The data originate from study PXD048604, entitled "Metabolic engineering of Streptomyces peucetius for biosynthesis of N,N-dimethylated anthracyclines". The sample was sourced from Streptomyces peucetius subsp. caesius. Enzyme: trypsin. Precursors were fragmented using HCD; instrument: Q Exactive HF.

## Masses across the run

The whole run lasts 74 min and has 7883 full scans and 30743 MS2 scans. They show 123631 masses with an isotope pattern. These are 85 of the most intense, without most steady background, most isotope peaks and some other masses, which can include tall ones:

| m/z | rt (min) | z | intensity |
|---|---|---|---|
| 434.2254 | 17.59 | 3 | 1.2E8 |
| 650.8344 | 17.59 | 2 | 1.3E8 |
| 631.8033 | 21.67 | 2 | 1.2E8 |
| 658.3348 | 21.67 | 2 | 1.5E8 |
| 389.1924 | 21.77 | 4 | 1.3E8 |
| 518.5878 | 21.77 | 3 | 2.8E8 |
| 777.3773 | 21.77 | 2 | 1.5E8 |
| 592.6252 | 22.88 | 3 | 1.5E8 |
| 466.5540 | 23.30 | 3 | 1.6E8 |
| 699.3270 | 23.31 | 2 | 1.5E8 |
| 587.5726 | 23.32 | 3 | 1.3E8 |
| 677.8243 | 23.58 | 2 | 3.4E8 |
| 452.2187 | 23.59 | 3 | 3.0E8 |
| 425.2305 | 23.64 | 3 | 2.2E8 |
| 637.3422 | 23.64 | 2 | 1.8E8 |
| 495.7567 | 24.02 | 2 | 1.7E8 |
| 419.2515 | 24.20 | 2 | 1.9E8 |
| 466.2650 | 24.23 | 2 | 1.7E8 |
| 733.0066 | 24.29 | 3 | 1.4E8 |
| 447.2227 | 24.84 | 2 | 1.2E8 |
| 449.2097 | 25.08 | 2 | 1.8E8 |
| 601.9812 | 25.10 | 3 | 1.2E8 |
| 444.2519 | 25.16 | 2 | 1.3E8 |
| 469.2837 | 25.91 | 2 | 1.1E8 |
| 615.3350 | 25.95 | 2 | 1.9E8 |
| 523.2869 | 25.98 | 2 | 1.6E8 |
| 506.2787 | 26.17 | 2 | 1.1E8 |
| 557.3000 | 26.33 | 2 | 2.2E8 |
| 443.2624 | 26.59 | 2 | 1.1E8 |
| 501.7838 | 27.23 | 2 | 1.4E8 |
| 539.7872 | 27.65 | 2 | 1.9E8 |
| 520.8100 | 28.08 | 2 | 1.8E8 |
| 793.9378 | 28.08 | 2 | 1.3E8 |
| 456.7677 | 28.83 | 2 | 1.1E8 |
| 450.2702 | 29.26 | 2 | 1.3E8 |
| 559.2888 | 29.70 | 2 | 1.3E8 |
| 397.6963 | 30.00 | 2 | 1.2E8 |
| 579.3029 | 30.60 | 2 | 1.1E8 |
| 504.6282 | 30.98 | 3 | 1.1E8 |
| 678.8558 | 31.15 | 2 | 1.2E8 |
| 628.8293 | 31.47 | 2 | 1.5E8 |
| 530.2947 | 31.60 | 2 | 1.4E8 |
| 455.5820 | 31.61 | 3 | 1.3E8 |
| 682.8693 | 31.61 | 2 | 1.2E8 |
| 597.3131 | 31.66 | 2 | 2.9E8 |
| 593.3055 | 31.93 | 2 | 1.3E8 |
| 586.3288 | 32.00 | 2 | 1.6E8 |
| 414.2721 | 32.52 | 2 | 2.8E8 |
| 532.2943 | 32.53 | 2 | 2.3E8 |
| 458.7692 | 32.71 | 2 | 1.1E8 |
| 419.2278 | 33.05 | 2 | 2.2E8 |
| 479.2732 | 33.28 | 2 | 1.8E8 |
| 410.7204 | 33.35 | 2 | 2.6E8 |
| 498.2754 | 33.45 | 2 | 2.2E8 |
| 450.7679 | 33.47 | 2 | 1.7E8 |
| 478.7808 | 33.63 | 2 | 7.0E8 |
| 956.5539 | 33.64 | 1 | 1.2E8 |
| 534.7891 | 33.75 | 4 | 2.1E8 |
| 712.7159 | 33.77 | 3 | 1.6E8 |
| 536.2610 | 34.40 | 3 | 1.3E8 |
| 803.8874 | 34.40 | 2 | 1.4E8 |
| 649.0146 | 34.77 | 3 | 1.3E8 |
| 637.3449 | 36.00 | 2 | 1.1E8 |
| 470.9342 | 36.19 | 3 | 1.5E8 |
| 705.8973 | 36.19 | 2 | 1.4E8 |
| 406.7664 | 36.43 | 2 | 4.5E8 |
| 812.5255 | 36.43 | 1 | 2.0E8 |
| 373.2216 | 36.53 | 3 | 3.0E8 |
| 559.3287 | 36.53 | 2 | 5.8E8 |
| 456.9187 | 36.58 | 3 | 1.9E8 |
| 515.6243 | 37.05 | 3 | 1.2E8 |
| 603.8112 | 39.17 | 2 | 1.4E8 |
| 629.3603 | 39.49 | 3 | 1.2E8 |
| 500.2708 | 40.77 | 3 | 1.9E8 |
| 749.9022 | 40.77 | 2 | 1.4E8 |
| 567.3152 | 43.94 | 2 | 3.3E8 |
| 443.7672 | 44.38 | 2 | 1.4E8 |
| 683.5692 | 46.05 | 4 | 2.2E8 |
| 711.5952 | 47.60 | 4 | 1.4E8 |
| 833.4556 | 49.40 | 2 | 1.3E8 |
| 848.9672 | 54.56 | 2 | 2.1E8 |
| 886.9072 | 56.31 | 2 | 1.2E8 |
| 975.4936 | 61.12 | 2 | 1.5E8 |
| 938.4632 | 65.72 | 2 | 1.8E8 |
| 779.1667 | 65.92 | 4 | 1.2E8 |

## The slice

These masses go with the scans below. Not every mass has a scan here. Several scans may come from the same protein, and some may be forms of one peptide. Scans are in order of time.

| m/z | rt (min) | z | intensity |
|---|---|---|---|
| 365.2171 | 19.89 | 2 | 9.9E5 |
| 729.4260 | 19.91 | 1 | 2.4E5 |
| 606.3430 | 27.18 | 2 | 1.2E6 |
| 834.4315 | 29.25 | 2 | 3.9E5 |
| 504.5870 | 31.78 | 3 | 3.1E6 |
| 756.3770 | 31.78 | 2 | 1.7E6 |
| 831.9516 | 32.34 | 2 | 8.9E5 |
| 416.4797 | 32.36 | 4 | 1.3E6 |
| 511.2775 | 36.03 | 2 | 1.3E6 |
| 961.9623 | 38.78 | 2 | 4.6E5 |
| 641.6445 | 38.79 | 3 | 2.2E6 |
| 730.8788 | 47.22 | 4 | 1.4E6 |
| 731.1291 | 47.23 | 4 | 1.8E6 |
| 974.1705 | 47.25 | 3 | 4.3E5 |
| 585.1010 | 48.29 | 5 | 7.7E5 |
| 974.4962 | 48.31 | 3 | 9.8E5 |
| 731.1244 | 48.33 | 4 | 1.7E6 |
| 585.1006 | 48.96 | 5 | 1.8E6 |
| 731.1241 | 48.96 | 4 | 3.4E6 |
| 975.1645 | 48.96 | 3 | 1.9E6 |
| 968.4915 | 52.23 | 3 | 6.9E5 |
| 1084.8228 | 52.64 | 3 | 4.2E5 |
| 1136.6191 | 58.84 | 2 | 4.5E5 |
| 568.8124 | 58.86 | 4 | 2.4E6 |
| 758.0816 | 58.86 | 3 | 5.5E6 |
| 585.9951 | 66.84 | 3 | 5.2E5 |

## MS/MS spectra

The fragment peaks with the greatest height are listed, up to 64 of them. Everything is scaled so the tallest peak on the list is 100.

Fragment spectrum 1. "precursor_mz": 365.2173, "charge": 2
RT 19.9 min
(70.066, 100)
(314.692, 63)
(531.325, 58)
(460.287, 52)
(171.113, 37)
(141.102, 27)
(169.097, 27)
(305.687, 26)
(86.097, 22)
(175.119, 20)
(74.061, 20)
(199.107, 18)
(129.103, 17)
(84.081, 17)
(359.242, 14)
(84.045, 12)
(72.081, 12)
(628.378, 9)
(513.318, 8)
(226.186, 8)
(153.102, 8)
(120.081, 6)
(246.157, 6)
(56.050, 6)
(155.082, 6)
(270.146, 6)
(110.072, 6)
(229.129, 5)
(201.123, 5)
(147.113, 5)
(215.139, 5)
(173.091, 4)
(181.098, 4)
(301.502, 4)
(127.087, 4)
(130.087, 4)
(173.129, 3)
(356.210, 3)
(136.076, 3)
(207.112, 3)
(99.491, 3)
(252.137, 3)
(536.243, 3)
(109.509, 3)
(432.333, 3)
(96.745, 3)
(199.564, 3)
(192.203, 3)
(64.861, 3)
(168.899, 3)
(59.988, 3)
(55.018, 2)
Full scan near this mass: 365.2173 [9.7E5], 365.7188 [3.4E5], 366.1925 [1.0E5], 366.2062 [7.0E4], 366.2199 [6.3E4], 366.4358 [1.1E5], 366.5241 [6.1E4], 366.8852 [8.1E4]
ID: TPATLAR
Chance of being right: 99%
Source protein: Gfo/Idh/MocA family oxidoreductase (OGH68_05350, A0ABY6I4L9)
What each peak is: 70.066 is imm P, 314.692 is y6++, 531.325 is y5, 460.287 is y4, 171.113 is a2, 141.102 is int(PA-CO), 169.097 is int(PA), 305.687 is y6-H2O++, 86.097 is imm L/I, 175.119 is y1, 74.061 is a1, 199.107 is b2, 359.242 is y3, 628.378 is y6, 513.318 is y5-H2O, 246.157 is y2, 155.082 is int(AT-H2O), 270.146 is b3, 229.129 is y2-NH3, 215.139 is int(TL), 173.091 is int(AT), 181.098 is b2-H2O, 356.210 is precursor-H2O++, 252.137 is b3-H2O

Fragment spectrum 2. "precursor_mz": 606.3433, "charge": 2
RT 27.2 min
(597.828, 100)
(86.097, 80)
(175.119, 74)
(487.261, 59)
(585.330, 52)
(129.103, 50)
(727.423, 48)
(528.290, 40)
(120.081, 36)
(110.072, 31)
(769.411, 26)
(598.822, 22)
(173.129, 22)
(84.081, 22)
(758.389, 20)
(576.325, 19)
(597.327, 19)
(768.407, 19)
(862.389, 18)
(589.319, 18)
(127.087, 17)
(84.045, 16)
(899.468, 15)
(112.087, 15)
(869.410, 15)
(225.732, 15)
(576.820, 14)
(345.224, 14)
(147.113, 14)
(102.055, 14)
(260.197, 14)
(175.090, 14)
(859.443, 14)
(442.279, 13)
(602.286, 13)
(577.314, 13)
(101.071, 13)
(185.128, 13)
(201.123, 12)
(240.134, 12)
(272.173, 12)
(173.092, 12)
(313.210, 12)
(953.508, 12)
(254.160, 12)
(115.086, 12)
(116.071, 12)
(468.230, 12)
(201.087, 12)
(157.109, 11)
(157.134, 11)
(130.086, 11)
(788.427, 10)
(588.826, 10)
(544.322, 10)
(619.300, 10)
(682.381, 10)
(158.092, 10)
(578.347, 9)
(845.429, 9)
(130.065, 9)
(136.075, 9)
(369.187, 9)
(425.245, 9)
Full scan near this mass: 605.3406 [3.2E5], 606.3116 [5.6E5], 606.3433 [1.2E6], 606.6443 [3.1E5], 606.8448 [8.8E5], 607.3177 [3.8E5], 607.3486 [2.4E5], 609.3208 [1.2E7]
ID: RRGDWVPVAR
Chance of being right: 99%
Source protein: Gfo/Idh/MocA family oxidoreductase (OGH68_05350, A0ABY6I4L9)
What each peak is: 597.828 is precursor-NH3++, 175.119 is y1, 727.423 is y6, 528.290 is y9++, 597.327 is precursor-H2O++, 899.468 is y8, 112.087 is imm R-NH3, 345.224 is y3, 442.279 is y4, 313.210 is b2, 468.230 is b4-NH3, 157.109 is y1-H2O, 158.092 is y1-NH3, 425.245 is y4-NH3

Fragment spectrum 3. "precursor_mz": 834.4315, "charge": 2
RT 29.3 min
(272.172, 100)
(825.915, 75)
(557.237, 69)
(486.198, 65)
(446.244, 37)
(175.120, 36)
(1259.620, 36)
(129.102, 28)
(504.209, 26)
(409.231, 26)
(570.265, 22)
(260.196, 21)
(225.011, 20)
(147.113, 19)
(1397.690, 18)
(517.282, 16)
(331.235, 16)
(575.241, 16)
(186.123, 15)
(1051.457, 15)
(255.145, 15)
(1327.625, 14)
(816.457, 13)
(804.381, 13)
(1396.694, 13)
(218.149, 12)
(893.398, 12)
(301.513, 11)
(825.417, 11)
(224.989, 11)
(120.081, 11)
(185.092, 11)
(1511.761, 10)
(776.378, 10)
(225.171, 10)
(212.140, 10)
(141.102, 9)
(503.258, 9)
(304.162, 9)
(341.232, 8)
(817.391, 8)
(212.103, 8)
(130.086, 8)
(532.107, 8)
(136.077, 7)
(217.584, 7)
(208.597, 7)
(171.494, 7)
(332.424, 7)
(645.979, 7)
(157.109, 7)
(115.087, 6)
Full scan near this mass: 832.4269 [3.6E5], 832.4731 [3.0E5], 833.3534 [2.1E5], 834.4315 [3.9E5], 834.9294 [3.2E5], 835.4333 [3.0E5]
ID: RLAPGYAQC(cam)LEHPR
Chance of being right: 65%
Source protein: Gfo/Idh/MocA family oxidoreductase (OGH68_05350, A0ABY6I4L9), if the peptide is right
What each peak is: 272.172 is y2, 825.915 is precursor-NH3++, 175.120 is y1, 1259.620 is b11, 409.231 is y3, 1397.690 is b12 isotope, 255.145 is y2-NH3, 1327.625 is y11, 1396.694 is b12, 825.417 is precursor-H2O++, 1511.761 is y13, 341.232 is b3, 136.077 is imm Y, 157.109 is y1-H2O

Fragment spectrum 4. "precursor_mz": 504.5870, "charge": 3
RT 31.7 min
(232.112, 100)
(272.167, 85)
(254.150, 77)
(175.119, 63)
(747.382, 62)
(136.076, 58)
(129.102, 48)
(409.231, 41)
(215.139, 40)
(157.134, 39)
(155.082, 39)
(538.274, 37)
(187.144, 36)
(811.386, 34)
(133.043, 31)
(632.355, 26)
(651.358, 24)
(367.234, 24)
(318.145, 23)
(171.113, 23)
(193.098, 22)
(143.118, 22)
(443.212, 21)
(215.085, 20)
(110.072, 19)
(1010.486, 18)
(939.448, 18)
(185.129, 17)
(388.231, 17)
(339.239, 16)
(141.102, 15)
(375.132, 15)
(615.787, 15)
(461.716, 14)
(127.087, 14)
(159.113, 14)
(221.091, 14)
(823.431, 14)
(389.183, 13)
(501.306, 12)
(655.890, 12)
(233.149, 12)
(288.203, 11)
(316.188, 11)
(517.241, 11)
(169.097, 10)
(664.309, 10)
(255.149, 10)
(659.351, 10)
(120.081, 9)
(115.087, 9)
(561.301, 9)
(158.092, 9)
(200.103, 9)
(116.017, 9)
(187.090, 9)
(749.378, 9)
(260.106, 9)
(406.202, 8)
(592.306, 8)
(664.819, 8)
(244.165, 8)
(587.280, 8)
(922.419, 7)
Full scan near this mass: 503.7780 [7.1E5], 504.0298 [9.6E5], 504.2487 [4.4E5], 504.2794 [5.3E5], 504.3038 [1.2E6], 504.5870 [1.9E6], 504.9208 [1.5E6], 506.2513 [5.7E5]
ID: LAPGYAQC(cam)LEHPR
Chance of being right: 99%
Source protein: Gfo/Idh/MocA family oxidoreductase (OGH68_05350, A0ABY6I4L9)
What each peak is: 175.119 is y1, 136.076 is imm Y, 409.231 is y3, 157.134 is a2, 538.274 is y4, 811.386 is y6, 133.043 is imm C(cam), 651.358 is y5, 318.145 is int(PGY), 443.212 is y11+++, 110.072 is imm H, 1010.486 is y8, 939.448 is y7, 185.129 is b2, 615.787 is y10++, 461.716 is y7-NH3++, 389.183 is int(APGY), 517.241 is int(PGYAQ), 664.309 is y11++, 255.149 is y2-NH3, 158.092 is y1-NH3, 406.202 is y6++, 587.280 is y9++, 922.419 is y7-NH3
Looks chimeric with: C(cam)VDMIVNR/2 at m/z 503.74, with 260.106 is b2, 375.132 is b3, 388.231 is y3, 632.355 is y5, 747.382 is y6

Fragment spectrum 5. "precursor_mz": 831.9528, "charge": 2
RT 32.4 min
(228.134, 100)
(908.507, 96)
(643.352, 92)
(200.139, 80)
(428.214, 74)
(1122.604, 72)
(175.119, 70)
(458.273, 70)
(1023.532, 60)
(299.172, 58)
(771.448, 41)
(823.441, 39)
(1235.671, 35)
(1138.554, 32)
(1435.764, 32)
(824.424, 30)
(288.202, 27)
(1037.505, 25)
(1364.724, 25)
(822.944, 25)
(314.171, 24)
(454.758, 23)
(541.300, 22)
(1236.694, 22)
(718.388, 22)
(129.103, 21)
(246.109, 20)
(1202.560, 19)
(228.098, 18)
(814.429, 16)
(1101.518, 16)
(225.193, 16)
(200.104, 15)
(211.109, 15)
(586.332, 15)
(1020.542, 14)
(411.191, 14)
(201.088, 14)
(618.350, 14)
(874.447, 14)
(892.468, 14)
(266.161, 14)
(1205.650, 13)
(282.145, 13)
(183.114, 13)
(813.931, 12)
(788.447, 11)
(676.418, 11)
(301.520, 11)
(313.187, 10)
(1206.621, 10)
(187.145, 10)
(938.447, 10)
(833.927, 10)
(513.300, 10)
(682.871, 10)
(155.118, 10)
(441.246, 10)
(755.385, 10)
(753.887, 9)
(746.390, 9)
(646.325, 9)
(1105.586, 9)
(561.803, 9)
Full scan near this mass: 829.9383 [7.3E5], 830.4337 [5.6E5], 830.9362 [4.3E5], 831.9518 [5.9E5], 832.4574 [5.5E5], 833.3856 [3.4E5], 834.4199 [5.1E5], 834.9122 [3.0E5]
ID: NLAEIVDHKGQPSVR
Chance of being right: 99%
Source protein: Gfo/Idh/MocA family oxidoreductase (OGH68_05350, A0ABY6I4L9)
What each peak is: 228.134 is b2, 908.507 is y8, 643.352 is y6, 200.139 is a2, 428.214 is b4, 1122.604 is y10, 175.119 is y1, 458.273 is y4, 1023.532 is y9, 299.172 is b3, 771.448 is y7, 823.441 is precursor-NH3++, 1435.764 is y13, 1364.724 is y12, 822.944 is precursor-H2O++, 314.171 is int(LAE), 454.758 is y8++, 541.300 is b5, 718.388 is y13++, 211.109 is b2-NH3, 586.332 is y5, 1020.542 is b9, 411.191 is b4-NH3, 201.088 is int(AE), 618.350 is y11++, 874.447 is b8-H2O, 266.161 is int(HK), 282.145 is b3-NH3, 513.300 is a5, 682.871 is y12++, 441.246 is y4-NH3, 1105.586 is y10-NH3, 561.803 is y10++

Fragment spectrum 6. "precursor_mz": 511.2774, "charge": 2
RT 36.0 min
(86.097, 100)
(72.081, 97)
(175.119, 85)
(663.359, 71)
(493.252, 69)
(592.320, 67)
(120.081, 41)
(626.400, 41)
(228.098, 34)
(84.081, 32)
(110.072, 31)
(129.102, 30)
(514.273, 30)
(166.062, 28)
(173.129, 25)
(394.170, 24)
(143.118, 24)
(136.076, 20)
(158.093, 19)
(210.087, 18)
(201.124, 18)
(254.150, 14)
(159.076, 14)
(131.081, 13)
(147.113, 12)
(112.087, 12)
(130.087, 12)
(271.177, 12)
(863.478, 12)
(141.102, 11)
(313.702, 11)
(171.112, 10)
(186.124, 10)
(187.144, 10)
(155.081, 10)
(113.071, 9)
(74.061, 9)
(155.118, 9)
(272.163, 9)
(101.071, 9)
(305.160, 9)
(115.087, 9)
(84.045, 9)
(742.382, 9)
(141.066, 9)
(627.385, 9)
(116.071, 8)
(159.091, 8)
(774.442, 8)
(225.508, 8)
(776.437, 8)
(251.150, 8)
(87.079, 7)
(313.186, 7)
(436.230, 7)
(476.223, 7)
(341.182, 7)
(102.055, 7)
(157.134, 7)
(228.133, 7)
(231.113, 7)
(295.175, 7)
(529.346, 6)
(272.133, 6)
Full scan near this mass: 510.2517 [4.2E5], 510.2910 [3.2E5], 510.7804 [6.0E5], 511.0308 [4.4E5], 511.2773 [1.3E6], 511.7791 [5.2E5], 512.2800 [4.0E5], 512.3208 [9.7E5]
ID: GTSLAVGFNR
Chance of being right: 99%
Source protein: Gfo/Idh/MocA family oxidoreductase (OGH68_05350, A0ABY6I4L9)
What each peak is: 86.097 is imm L/I, 72.081 is imm V, 175.119 is y1, 663.359 is y6, 493.252 is y4, 592.320 is y5, 120.081 is imm F, 228.098 is b3-H2O, 173.129 is int(SL-CO), 143.118 is int(AV-CO), 158.093 is y1-NH3, 201.124 is int(SL), 159.076 is b2, 131.081 is a2, 112.087 is imm R-NH3, 863.478 is y8, 171.112 is int(AV), 74.061 is imm T, 141.066 is b2-H2O, 776.437 is y7, 436.230 is y3, 476.223 is y4-NH3, 341.182 is b4-H2O, 228.133 is int(AVG), 272.133 is y2-NH3

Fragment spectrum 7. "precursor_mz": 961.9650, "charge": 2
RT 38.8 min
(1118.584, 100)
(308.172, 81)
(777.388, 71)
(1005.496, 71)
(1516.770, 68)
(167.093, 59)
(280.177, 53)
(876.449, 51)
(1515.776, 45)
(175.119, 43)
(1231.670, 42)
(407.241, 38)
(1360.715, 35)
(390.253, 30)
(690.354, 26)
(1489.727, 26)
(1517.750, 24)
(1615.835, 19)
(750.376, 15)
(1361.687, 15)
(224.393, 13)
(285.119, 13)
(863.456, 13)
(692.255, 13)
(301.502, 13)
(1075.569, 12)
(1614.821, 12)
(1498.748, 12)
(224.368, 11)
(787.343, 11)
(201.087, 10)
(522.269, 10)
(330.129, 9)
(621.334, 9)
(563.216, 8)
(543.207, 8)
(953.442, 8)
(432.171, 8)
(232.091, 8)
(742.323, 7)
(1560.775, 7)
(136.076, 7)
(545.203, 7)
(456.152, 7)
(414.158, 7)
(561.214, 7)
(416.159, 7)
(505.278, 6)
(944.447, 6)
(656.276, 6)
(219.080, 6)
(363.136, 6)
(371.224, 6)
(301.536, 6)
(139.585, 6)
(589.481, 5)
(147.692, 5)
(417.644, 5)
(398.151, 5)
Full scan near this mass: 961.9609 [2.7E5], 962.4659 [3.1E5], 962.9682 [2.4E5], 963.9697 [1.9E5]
ID: MSGSAEEILEVSGQDSKR
Chance of being right: 99%
Source protein: Gfo/Idh/MocA family oxidoreductase (OGH68_05350, A0ABY6I4L9)
What each peak is: 1118.584 is y10, 777.388 is y7, 1005.496 is y9, 876.449 is y8, 175.119 is y1, 1231.670 is y11, 1360.715 is y12, 390.253 is y3, 690.354 is y6, 692.255 is b7, 787.343 is b8-H2O, 201.087 is int(AE), 330.129 is int(AEE), 563.216 is b6, 953.442 is precursor-NH3++, 232.091 is int(SGS), 1560.775 is y14, 545.203 is b6-H2O, 416.159 is b5-H2O, 505.278 is y4, 219.080 is b2, 363.136 is b4

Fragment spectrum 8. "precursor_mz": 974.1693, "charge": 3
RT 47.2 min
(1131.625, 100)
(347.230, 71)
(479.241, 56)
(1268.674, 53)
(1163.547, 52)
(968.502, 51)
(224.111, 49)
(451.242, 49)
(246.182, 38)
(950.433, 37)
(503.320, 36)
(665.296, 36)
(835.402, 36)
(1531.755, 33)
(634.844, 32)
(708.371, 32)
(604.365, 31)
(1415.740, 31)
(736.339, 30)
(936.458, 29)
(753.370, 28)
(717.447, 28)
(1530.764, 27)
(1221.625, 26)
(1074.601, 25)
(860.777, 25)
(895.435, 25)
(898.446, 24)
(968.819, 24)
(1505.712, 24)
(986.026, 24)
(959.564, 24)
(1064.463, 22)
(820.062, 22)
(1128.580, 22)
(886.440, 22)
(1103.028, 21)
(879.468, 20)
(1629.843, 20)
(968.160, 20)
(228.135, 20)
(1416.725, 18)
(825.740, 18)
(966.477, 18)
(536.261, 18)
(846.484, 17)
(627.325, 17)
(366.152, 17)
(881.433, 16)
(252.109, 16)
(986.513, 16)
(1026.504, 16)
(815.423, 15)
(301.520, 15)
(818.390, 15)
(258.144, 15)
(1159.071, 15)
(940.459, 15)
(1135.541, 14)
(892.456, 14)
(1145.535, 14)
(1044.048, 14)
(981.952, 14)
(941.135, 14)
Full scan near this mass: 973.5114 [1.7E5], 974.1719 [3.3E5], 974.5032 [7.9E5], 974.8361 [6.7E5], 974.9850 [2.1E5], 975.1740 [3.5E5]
ID: INGGHGEAVDNVKVDFHGDLELTGVTVK
Chance of being right: 99%
What each peak is: 1131.625 is y11, 347.230 is y3, 479.241 is b5, 1268.674 is y12, 1163.547 is b12, 968.502 is precursor-NH3+++, 451.242 is a5, 246.182 is y2, 950.433 is b10, 503.320 is y5, 665.296 is b7, 835.402 is b9, 1531.755 is y14 isotope, 634.844 is y12++, 708.371 is y13++, 604.365 is y6, 1415.740 is y13, 736.339 is b8, 753.370 is b15++, 717.447 is y7, 1530.764 is y14, 1221.625 is y23++, 1074.601 is y10, 895.435 is b17++, 1505.712 is b15, 986.026 is y18++, 959.564 is y9, 1064.463 is b11, 1128.580 is y21++, 886.440 is b17-H2O++, 879.468 is y16++, 1629.843 is y15, 968.160 is precursor-H2O+++, 228.135 is b2, 536.261 is b6, 846.484 is y8, 366.152 is int(NGGH), 252.109 is int(GGH), 815.423 is y15++, 818.390 is b9-NH3, 258.144 is int(TGV), 1159.071 is b22++, 1135.541 is a12, 1145.535 is b12-H2O

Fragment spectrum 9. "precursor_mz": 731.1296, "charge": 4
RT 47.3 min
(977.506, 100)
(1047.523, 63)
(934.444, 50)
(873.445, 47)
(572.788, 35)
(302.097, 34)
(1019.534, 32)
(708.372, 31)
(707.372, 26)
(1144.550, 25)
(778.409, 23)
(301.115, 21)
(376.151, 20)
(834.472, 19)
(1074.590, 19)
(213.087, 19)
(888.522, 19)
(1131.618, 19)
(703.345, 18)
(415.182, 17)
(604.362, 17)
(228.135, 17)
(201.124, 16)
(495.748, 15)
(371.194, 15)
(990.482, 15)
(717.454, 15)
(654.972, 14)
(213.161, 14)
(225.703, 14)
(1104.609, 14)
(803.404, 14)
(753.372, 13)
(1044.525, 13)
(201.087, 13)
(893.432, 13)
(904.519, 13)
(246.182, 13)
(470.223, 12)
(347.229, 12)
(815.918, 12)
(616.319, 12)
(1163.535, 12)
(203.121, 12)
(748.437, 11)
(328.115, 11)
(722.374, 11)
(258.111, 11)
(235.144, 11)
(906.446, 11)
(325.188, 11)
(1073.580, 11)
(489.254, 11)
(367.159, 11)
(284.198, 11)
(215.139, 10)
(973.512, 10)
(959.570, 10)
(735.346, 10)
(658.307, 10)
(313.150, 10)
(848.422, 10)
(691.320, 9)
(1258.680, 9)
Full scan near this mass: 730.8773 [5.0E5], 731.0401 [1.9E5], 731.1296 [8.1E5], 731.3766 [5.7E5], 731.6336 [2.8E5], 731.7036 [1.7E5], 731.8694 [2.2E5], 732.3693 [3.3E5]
ID: INGGHGEAVDNVKVDFHGDLELTGVTVK with an M+1 precursor
Chance of being right: 90%
What each peak is: 977.506 is y18-NH3++, 708.372 is y13++, 1074.590 is y10, 1131.618 is y11, 415.182 is int(EAVD), 604.362 is y6, 228.135 is b2, 717.454 is y7, 753.372 is b15++, 246.182 is y2, 347.229 is y3, 1163.535 is b12, 215.139 is y4-NH3++, 959.570 is y9, 735.346 is b21+++

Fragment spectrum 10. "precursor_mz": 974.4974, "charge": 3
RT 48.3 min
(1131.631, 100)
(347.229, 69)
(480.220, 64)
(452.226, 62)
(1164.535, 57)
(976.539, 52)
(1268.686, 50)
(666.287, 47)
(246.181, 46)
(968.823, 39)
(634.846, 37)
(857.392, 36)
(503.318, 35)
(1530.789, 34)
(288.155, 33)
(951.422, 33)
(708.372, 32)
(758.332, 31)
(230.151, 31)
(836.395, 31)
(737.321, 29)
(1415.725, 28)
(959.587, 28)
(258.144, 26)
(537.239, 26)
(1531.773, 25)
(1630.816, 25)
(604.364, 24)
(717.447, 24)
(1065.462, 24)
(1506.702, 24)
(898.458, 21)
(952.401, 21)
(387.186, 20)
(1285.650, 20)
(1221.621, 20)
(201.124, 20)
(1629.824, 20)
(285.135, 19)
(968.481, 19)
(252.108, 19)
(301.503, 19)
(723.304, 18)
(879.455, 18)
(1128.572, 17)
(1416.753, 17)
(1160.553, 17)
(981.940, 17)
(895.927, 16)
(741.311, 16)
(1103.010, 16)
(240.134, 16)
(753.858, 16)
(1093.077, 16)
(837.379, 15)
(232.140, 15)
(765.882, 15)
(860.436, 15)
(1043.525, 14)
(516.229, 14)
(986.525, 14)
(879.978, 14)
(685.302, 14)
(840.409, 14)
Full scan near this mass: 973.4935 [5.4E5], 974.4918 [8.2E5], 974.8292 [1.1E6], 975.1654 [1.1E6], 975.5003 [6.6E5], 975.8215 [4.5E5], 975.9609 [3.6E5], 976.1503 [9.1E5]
Compared with scan 8, the neutral mass is about 0.98 Da heavier. The peaks in common include scan 8's y11, y12, y12++, y13, y13++, y14, y15 and y23++. Moved by the same mass: that scan's b5 to 480.220, b6 to 537.239, b7 to 666.287, b8 to 737.321, b9 to 836.395.
ID: IN(deam)GGHGEAVDNVKVDFHGDLELTGVTVK
Chance of being right: 95%
What each peak is: 1131.631 is y11, 347.229 is y3, 480.220 is b5, 452.226 is a5, 1164.535 is b12, 1268.686 is y12, 666.287 is b7, 246.181 is y2, 968.823 is precursor-NH3+++, 634.846 is y12++, 503.318 is y5, 1530.789 is y14, 951.422 is b10, 708.372 is y13++, 836.395 is b9, 737.321 is b8, 1415.725 is y13, 959.587 is y9, 258.144 is a3, 537.239 is b6, 1630.816 is y15 isotope, 604.364 is y6, 717.447 is y7, 1065.462 is b11, 1506.702 is b15, 898.458 is y26+++, 1221.621 is y23++, 201.124 is a2, 1629.824 is y15, 285.135 is int(FH), 968.481 is precursor-H2O+++, 252.108 is int(GGH), 981.940 is b19++, 895.927 is b17++, 1103.010 is b21++, 753.858 is b15++, 1093.077 is y20++, 765.882 is y14++, 1043.525 is y19++

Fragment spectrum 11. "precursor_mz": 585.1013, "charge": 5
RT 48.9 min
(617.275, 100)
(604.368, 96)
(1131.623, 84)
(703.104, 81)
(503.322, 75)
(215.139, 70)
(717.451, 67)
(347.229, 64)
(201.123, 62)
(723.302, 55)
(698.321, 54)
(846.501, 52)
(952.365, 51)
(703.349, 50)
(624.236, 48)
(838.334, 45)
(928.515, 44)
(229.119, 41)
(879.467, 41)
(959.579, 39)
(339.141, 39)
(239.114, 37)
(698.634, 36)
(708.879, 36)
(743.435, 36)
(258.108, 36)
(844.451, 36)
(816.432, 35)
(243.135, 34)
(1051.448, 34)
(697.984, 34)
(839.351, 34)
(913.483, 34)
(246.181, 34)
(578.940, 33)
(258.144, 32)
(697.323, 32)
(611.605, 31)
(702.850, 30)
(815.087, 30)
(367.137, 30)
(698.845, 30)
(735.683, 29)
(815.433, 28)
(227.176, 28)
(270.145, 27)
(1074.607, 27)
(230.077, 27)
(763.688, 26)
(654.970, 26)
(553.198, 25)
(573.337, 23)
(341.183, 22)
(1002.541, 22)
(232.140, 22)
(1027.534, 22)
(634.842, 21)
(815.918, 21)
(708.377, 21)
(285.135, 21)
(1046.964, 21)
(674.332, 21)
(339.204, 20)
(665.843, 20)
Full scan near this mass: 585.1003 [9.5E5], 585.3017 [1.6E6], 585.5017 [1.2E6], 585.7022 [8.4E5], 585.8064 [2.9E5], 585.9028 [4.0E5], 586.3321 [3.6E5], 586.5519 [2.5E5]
Same neutral mass as scan 10, at another charge. Recurring here: that scan's y3, y5, y6, y7, y9, y11, y12++ and y13++.
ID: IN(deam)GGHGEAVDNVKVDFHGDLELTGVTVK
Chance of being right: 85%
What each peak is: 604.368 is y6, 1131.623 is y11, 503.322 is y5, 215.139 is y4-NH3++, 717.451 is y7, 347.229 is y3, 201.123 is a2, 846.501 is y8, 229.119 is b2, 879.467 is y16++, 959.579 is y9, 258.108 is int(GEA), 246.181 is y2, 258.144 is a3, 367.137 is int(N(deam)GGH), 735.683 is b21+++, 815.433 is y15++, 1074.607 is y10, 230.077 is int(N(deam)GG), 654.970 is b19+++, 634.842 is y12++, 708.377 is y13++

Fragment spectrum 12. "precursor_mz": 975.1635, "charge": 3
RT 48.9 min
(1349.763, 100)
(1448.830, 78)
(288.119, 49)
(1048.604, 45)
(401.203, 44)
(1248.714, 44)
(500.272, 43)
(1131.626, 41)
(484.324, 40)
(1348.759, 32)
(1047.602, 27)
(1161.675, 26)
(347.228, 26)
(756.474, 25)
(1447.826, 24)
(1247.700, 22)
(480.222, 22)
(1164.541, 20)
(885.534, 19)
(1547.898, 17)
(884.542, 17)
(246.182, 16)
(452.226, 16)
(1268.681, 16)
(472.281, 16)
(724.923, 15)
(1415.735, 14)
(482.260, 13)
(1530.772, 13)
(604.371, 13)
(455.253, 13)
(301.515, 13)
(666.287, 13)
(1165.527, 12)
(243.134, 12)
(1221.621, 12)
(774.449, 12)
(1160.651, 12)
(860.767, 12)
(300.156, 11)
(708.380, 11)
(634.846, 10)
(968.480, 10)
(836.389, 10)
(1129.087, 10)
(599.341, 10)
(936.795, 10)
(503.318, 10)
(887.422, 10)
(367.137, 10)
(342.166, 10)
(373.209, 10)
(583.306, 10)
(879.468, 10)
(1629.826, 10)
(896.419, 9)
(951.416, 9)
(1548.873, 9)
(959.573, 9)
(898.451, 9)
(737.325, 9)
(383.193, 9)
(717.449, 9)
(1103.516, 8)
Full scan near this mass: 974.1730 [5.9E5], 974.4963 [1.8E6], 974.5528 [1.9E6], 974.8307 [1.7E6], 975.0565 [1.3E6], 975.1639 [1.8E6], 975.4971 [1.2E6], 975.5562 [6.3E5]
ID: IN(deam)GGHGEAVDNVKVDFHGDLELTGVTVK with an M+2 precursor
Chance of being right: 90%
What each peak is: 401.203 is int(ELTG), 1131.626 is y11, 347.228 is y3, 480.222 is b5, 1164.541 is b12, 246.182 is y2, 452.226 is a5, 1268.681 is y12, 1415.735 is y13, 1530.772 is y14, 604.371 is y6, 666.287 is b7, 1221.621 is y23++, 300.156 is int(EAV), 708.380 is y13++, 634.846 is y12++, 968.480 is precursor-H2O+++, 836.389 is b9, 936.795 is y27+++, 503.318 is y5, 887.422 is b17-NH3++, 367.137 is int(N(deam)GGH), 879.468 is y16++, 1629.826 is y15, 951.416 is b10, 959.573 is y9, 898.451 is y26+++, 737.325 is b8, 717.449 is y7

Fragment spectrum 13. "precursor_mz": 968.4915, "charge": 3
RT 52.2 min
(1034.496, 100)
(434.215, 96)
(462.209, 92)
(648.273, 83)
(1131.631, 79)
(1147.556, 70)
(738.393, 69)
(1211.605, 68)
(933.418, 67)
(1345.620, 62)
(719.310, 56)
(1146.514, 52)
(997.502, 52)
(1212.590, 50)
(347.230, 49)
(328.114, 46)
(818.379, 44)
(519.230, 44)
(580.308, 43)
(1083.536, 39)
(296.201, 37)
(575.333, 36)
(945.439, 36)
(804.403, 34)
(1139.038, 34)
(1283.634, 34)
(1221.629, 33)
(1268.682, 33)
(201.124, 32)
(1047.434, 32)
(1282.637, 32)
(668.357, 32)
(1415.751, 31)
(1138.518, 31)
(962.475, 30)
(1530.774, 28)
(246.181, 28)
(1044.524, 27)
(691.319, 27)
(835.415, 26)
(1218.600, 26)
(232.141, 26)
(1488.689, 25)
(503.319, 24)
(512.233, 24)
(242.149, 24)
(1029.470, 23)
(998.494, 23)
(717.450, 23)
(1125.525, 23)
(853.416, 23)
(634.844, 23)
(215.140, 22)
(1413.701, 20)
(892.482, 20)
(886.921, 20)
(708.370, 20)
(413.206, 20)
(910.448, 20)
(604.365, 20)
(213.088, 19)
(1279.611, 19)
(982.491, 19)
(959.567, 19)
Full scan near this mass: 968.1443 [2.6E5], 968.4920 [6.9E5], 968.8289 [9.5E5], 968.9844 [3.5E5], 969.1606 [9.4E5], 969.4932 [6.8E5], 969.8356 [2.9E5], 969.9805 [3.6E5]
Compared with scan 8, this peptide measures about 17.03 Da lighter. Recurring here: scan 8's y7, y9, y11, y12, y12++, y13, y14 and y23++. Shifted by that mass: that scan's b5 to 462.209, b6 to 519.230, b7 to 648.273, b8 to 719.310, b9 to 818.379.
ID: IN(-nh3)GGHGEAVDNVKVDFHGDLELTGVTVK
Chance of being right: 70%
What each peak is: 434.215 is a5, 462.209 is b5, 648.273 is b7, 1131.631 is y11, 719.310 is b8, 1146.514 is b12, 347.230 is y3, 818.379 is b9, 519.230 is b6, 1221.629 is y23++, 1268.682 is y12, 201.124 is int(VT), 1415.751 is y13, 962.475 is precursor-H2O+++, 1530.774 is y14, 246.181 is y2, 691.319 is a8, 503.319 is y5, 717.450 is y7, 634.844 is y12++, 215.140 is y4-NH3++, 886.921 is b17++, 604.365 is y6, 959.567 is y9

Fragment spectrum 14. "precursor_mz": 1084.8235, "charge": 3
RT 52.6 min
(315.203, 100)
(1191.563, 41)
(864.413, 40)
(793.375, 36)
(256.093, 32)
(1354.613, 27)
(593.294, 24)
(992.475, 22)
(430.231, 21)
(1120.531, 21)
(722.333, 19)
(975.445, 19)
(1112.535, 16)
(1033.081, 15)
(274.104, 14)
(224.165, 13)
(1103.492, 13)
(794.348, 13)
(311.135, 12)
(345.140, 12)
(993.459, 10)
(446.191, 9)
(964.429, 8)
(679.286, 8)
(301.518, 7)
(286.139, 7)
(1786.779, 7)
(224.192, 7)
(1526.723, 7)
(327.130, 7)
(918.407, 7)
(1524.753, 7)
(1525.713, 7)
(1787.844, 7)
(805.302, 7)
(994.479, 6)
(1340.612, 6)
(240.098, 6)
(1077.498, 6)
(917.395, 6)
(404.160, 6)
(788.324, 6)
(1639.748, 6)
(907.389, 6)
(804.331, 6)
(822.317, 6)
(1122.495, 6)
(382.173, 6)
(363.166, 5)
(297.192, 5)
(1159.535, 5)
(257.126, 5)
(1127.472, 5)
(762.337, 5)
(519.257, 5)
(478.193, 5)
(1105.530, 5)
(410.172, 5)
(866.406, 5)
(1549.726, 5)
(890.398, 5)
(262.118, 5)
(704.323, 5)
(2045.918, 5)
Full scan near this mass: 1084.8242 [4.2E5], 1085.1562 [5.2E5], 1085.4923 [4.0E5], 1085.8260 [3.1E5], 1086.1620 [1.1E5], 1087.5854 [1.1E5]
ID: DTGATDNFIC(cam)DKQFDGLYAQQAAEYDPAK
Chance of being right: 99%
What each peak is: 315.203 is y3, 1191.563 is y11, 864.413 is y8, 793.375 is y7, 256.093 is b3-H2O, 1354.613 is y12, 593.294 is y5, 992.475 is y9, 430.231 is y4, 1120.531 is y10, 722.333 is y6, 975.445 is y9-NH3, 274.104 is b3, 1103.492 is y10-NH3, 345.140 is b4, 446.191 is b5, 286.139 is int(DGL), 327.130 is b4-H2O, 918.407 is b9-H2O isotope, 1524.753 is y14, 805.302 is b8-NH3, 917.395 is b9-H2O, 404.160 is int(C(cam)DK), 1639.748 is y15, 804.331 is b8-H2O, 822.317 is b8, 1122.495 is b20-NH3++, 363.166 is int(YAQ), 297.192 is y3-H2O, 1159.535 is y20++, 257.126 is int(QQ), 519.257 is int(DKQF), 478.193 is int(TDNF), 262.118 is int(NF), 704.323 is y6-H2O

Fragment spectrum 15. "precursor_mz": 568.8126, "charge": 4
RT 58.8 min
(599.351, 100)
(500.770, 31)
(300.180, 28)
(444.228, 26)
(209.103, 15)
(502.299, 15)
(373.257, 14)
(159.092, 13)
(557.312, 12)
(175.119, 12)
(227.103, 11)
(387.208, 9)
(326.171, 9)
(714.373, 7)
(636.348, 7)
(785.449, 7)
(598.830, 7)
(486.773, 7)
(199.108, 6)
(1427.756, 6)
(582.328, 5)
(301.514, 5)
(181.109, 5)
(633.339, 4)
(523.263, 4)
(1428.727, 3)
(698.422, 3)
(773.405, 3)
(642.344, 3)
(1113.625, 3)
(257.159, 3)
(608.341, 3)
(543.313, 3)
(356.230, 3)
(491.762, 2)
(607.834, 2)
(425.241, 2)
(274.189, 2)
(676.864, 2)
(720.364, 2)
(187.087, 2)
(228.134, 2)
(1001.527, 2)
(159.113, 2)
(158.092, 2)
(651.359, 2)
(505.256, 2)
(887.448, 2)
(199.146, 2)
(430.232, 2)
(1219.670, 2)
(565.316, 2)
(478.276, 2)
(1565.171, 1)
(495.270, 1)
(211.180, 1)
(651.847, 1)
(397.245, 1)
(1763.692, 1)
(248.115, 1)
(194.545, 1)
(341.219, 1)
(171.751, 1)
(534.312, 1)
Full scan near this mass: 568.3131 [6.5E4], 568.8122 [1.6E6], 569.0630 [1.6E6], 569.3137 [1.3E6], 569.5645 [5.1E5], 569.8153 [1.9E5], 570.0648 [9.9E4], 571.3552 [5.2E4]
ID: HAGGTVIHNLITSWSVPEVVR
Chance of being right: 99%
What each peak is: 599.351 is y5, 500.770 is b10++, 300.180 is y5++, 444.228 is b9++, 209.103 is b2, 502.299 is y4, 373.257 is y3, 159.092 is imm W, 557.312 is b11++, 175.119 is y1, 227.103 is int(PE), 387.208 is b8++, 326.171 is int(VPE), 636.348 is b7, 785.449 is y7, 598.830 is b12-H2O++, 199.108 is int(PE-CO), 582.328 is y5-NH3, 181.109 is a2, 523.263 is b6, 698.422 is y6, 773.405 is b8, 642.344 is b13-H2O++, 1113.625 is b11, 257.159 is y2-NH3, 608.341 is b12++ isotope, 356.230 is y3-NH3, 491.762 is b10-H2O++, 607.834 is b12++, 425.241 is int(VPEV), 274.189 is y2, 228.134 is int(NL), 158.092 is y1-NH3, 651.359 is b13++, 505.256 is b6-H2O, 887.448 is b9, 199.146 is int(VV), 478.276 is int(IHNL), 495.270 is a6, 248.115 is b3-H2O, 341.219 is int(NLI)

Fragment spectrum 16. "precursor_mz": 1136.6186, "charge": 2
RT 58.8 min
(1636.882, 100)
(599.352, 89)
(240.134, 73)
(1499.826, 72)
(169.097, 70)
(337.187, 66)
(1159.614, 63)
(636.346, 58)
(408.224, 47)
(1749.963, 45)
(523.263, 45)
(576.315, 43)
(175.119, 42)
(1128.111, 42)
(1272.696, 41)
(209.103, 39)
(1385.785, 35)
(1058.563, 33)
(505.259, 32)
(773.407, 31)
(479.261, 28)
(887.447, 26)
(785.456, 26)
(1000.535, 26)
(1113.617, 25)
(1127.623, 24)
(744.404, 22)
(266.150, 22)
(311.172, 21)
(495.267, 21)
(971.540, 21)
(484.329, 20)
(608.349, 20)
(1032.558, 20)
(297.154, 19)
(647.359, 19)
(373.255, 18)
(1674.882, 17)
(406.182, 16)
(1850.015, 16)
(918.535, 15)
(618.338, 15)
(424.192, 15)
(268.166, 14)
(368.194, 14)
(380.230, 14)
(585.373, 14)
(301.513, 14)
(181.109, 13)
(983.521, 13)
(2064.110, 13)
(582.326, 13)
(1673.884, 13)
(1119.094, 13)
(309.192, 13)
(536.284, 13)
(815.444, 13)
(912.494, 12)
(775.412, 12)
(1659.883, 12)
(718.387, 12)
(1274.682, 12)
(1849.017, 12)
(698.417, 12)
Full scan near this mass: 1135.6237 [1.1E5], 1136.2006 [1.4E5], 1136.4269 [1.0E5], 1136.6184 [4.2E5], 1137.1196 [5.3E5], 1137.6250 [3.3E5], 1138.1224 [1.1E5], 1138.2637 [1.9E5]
Same neutral mass as scan 15, in a different charge state and at about the same time. Recurring here: scan 15's b8, b9, b11, y1, y3, y5, y6 and y7.
ID: HAGGTVIHNLITSWSVPEVVR
Chance of being right: 99%
What each peak is: 1636.882 is y14, 599.352 is y5, 1499.826 is y13, 1159.614 is y10, 636.346 is b7, 1749.963 is y15, 523.263 is b6, 175.119 is y1, 1128.111 is precursor-NH3++, 1272.696 is y11, 209.103 is b2, 1385.785 is y12, 1058.563 is y9, 505.259 is b6-H2O, 773.407 is b8, 887.447 is b9, 785.456 is y7, 1000.535 is b10, 1113.617 is b11, 1127.623 is precursor-H2O++, 495.267 is a6, 971.540 is y8, 608.349 is a7, 1032.558 is y19++, 373.255 is y3, 1674.882 is b16 isotope, 406.182 is b5-H2O, 1850.015 is y16 isotope, 618.338 is b7-H2O, 424.192 is b5, 181.109 is a2, 2064.110 is y19, 582.326 is y5-NH3, 1673.884 is b16, 1849.017 is y16, 698.417 is y6

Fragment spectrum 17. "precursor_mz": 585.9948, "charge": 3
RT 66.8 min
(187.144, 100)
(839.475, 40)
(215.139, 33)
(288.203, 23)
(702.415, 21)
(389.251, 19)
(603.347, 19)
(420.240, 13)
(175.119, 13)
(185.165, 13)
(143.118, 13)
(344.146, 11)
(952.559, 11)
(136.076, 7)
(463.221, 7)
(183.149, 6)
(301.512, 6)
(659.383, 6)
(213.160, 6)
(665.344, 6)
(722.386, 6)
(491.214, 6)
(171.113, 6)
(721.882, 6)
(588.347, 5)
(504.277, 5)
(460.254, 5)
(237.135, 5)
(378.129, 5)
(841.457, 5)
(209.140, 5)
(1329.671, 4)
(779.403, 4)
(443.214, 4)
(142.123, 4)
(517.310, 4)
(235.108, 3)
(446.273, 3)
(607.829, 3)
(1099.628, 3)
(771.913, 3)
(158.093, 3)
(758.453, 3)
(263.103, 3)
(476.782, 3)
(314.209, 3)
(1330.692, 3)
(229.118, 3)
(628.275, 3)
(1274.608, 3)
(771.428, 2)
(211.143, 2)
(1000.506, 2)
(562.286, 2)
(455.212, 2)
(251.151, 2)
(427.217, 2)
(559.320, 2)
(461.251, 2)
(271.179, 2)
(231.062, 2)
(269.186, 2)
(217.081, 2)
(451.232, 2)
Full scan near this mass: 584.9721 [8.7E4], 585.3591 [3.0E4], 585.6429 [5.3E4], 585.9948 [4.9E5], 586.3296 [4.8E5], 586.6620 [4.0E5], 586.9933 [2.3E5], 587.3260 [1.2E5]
ID: TLVLDDFIHVVDTLR
Chance of being right: 99%
Source protein: Gfo/Idh/MocA family oxidoreductase (OGH68_05350, A0ABY6I4L9)
What each peak is: 187.144 is a2, 839.475 is y7, 215.139 is b2, 288.203 is y2, 702.415 is y6, 389.251 is y3, 603.347 is y5, 420.240 is y7++, 175.119 is y1, 185.165 is int(LV-CO), 344.146 is int(LDD), 952.559 is y8, 213.160 is int(LV), 665.344 is y11++, 722.386 is y12++ isotope, 491.214 is int(LDDF), 721.882 is y12++, 504.277 is y4, 237.135 is int(HV), 378.129 is int(DDF), 209.140 is int(HV-CO), 1329.671 is y11, 443.214 is int(VLDD), 235.108 is int(DF-CO), 607.829 is y10++, 1099.628 is y9, 158.093 is y1-NH3, 263.103 is int(DF), 476.782 is y8++, 314.209 is b3, 229.118 is int(LD), 251.151 is int(IH), 271.179 is y2-NH3, 231.062 is int(DD), 217.081 is int(DT), 451.232 is int(HVVD)
Looks chimeric with: SAGFENIPAIVAAAASLR/3 at m/z 586.66, with 446.273 is y4, 517.310 is y5, 588.347 is y6, 659.383 is y7, 758.453 is y8, 1000.506 is b10

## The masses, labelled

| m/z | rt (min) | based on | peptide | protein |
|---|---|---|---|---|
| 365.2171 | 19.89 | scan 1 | TPATLAR | Gfo/Idh/MocA family oxidoreductase (A0ABY6I4L9) |
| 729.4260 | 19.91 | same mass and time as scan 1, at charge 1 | TPATLAR | Gfo/Idh/MocA family oxidoreductase (A0ABY6I4L9) |
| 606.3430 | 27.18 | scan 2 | RRGDWVPVAR | Gfo/Idh/MocA family oxidoreductase (A0ABY6I4L9) |
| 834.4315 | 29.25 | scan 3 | RLAPGYAQC(cam)LEHPR (uncertain) | Gfo/Idh/MocA family oxidoreductase (A0ABY6I4L9), if the peptide is right |
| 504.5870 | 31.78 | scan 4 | LAPGYAQC(cam)LEHPR | Gfo/Idh/MocA family oxidoreductase (A0ABY6I4L9) |
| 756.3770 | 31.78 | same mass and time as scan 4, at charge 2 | LAPGYAQC(cam)LEHPR | Gfo/Idh/MocA family oxidoreductase (A0ABY6I4L9) |
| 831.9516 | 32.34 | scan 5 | NLAEIVDHKGQPSVR | Gfo/Idh/MocA family oxidoreductase (A0ABY6I4L9) |
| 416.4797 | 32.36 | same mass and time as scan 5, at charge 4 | NLAEIVDHKGQPSVR | Gfo/Idh/MocA family oxidoreductase (A0ABY6I4L9) |
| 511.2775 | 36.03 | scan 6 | GTSLAVGFNR | Gfo/Idh/MocA family oxidoreductase (A0ABY6I4L9) |
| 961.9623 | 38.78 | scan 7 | MSGSAEEILEVSGQDSKR | Gfo/Idh/MocA family oxidoreductase (A0ABY6I4L9) |
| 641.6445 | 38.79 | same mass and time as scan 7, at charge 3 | MSGSAEEILEVSGQDSKR | Gfo/Idh/MocA family oxidoreductase (A0ABY6I4L9) |
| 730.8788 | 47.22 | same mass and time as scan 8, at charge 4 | INGGHGEAVDNVKVDFHGDLELTGVTVK | - |
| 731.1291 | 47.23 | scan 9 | INGGHGEAVDNVKVDFHGDLELTGVTVK with an M+1 precursor | - |
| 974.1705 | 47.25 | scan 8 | INGGHGEAVDNVKVDFHGDLELTGVTVK | - |
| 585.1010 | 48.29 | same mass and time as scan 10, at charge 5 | IN(deam)GGHGEAVDNVKVDFHGDLELTGVTVK | - |
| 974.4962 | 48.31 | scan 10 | IN(deam)GGHGEAVDNVKVDFHGDLELTGVTVK | - |
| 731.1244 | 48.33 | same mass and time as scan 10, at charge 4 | IN(deam)GGHGEAVDNVKVDFHGDLELTGVTVK | - |
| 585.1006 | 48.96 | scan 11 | IN(deam)GGHGEAVDNVKVDFHGDLELTGVTVK | - |
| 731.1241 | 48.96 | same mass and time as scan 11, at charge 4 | IN(deam)GGHGEAVDNVKVDFHGDLELTGVTVK | - |
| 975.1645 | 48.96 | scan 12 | IN(deam)GGHGEAVDNVKVDFHGDLELTGVTVK with an M+2 precursor | - |
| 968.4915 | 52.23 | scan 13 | IN(-nh3)GGHGEAVDNVKVDFHGDLELTGVTVK (uncertain) | - |
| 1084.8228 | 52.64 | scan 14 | DTGATDNFIC(cam)DKQFDGLYAQQAAEYDPAK | - |
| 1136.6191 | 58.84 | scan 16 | HAGGTVIHNLITSWSVPEVVR | - |
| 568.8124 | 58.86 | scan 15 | HAGGTVIHNLITSWSVPEVVR | - |
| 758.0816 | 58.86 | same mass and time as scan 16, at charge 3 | HAGGTVIHNLITSWSVPEVVR | - |
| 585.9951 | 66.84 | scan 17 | TLVLDDFIHVVDTLR | Gfo/Idh/MocA family oxidoreductase (A0ABY6I4L9) |

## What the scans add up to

- Scans 1, 2, 4, 5, 6, 7 and 17: 7 peptides of Gfo/Idh/MocA family oxidoreductase (OGH68_05350, A0ABY6I4L9). These scans cover residues 34-40, 114-123, 125-137, 155-169, 211-228 and 232-256 of its 301 residues. Scan 3 may belong here too.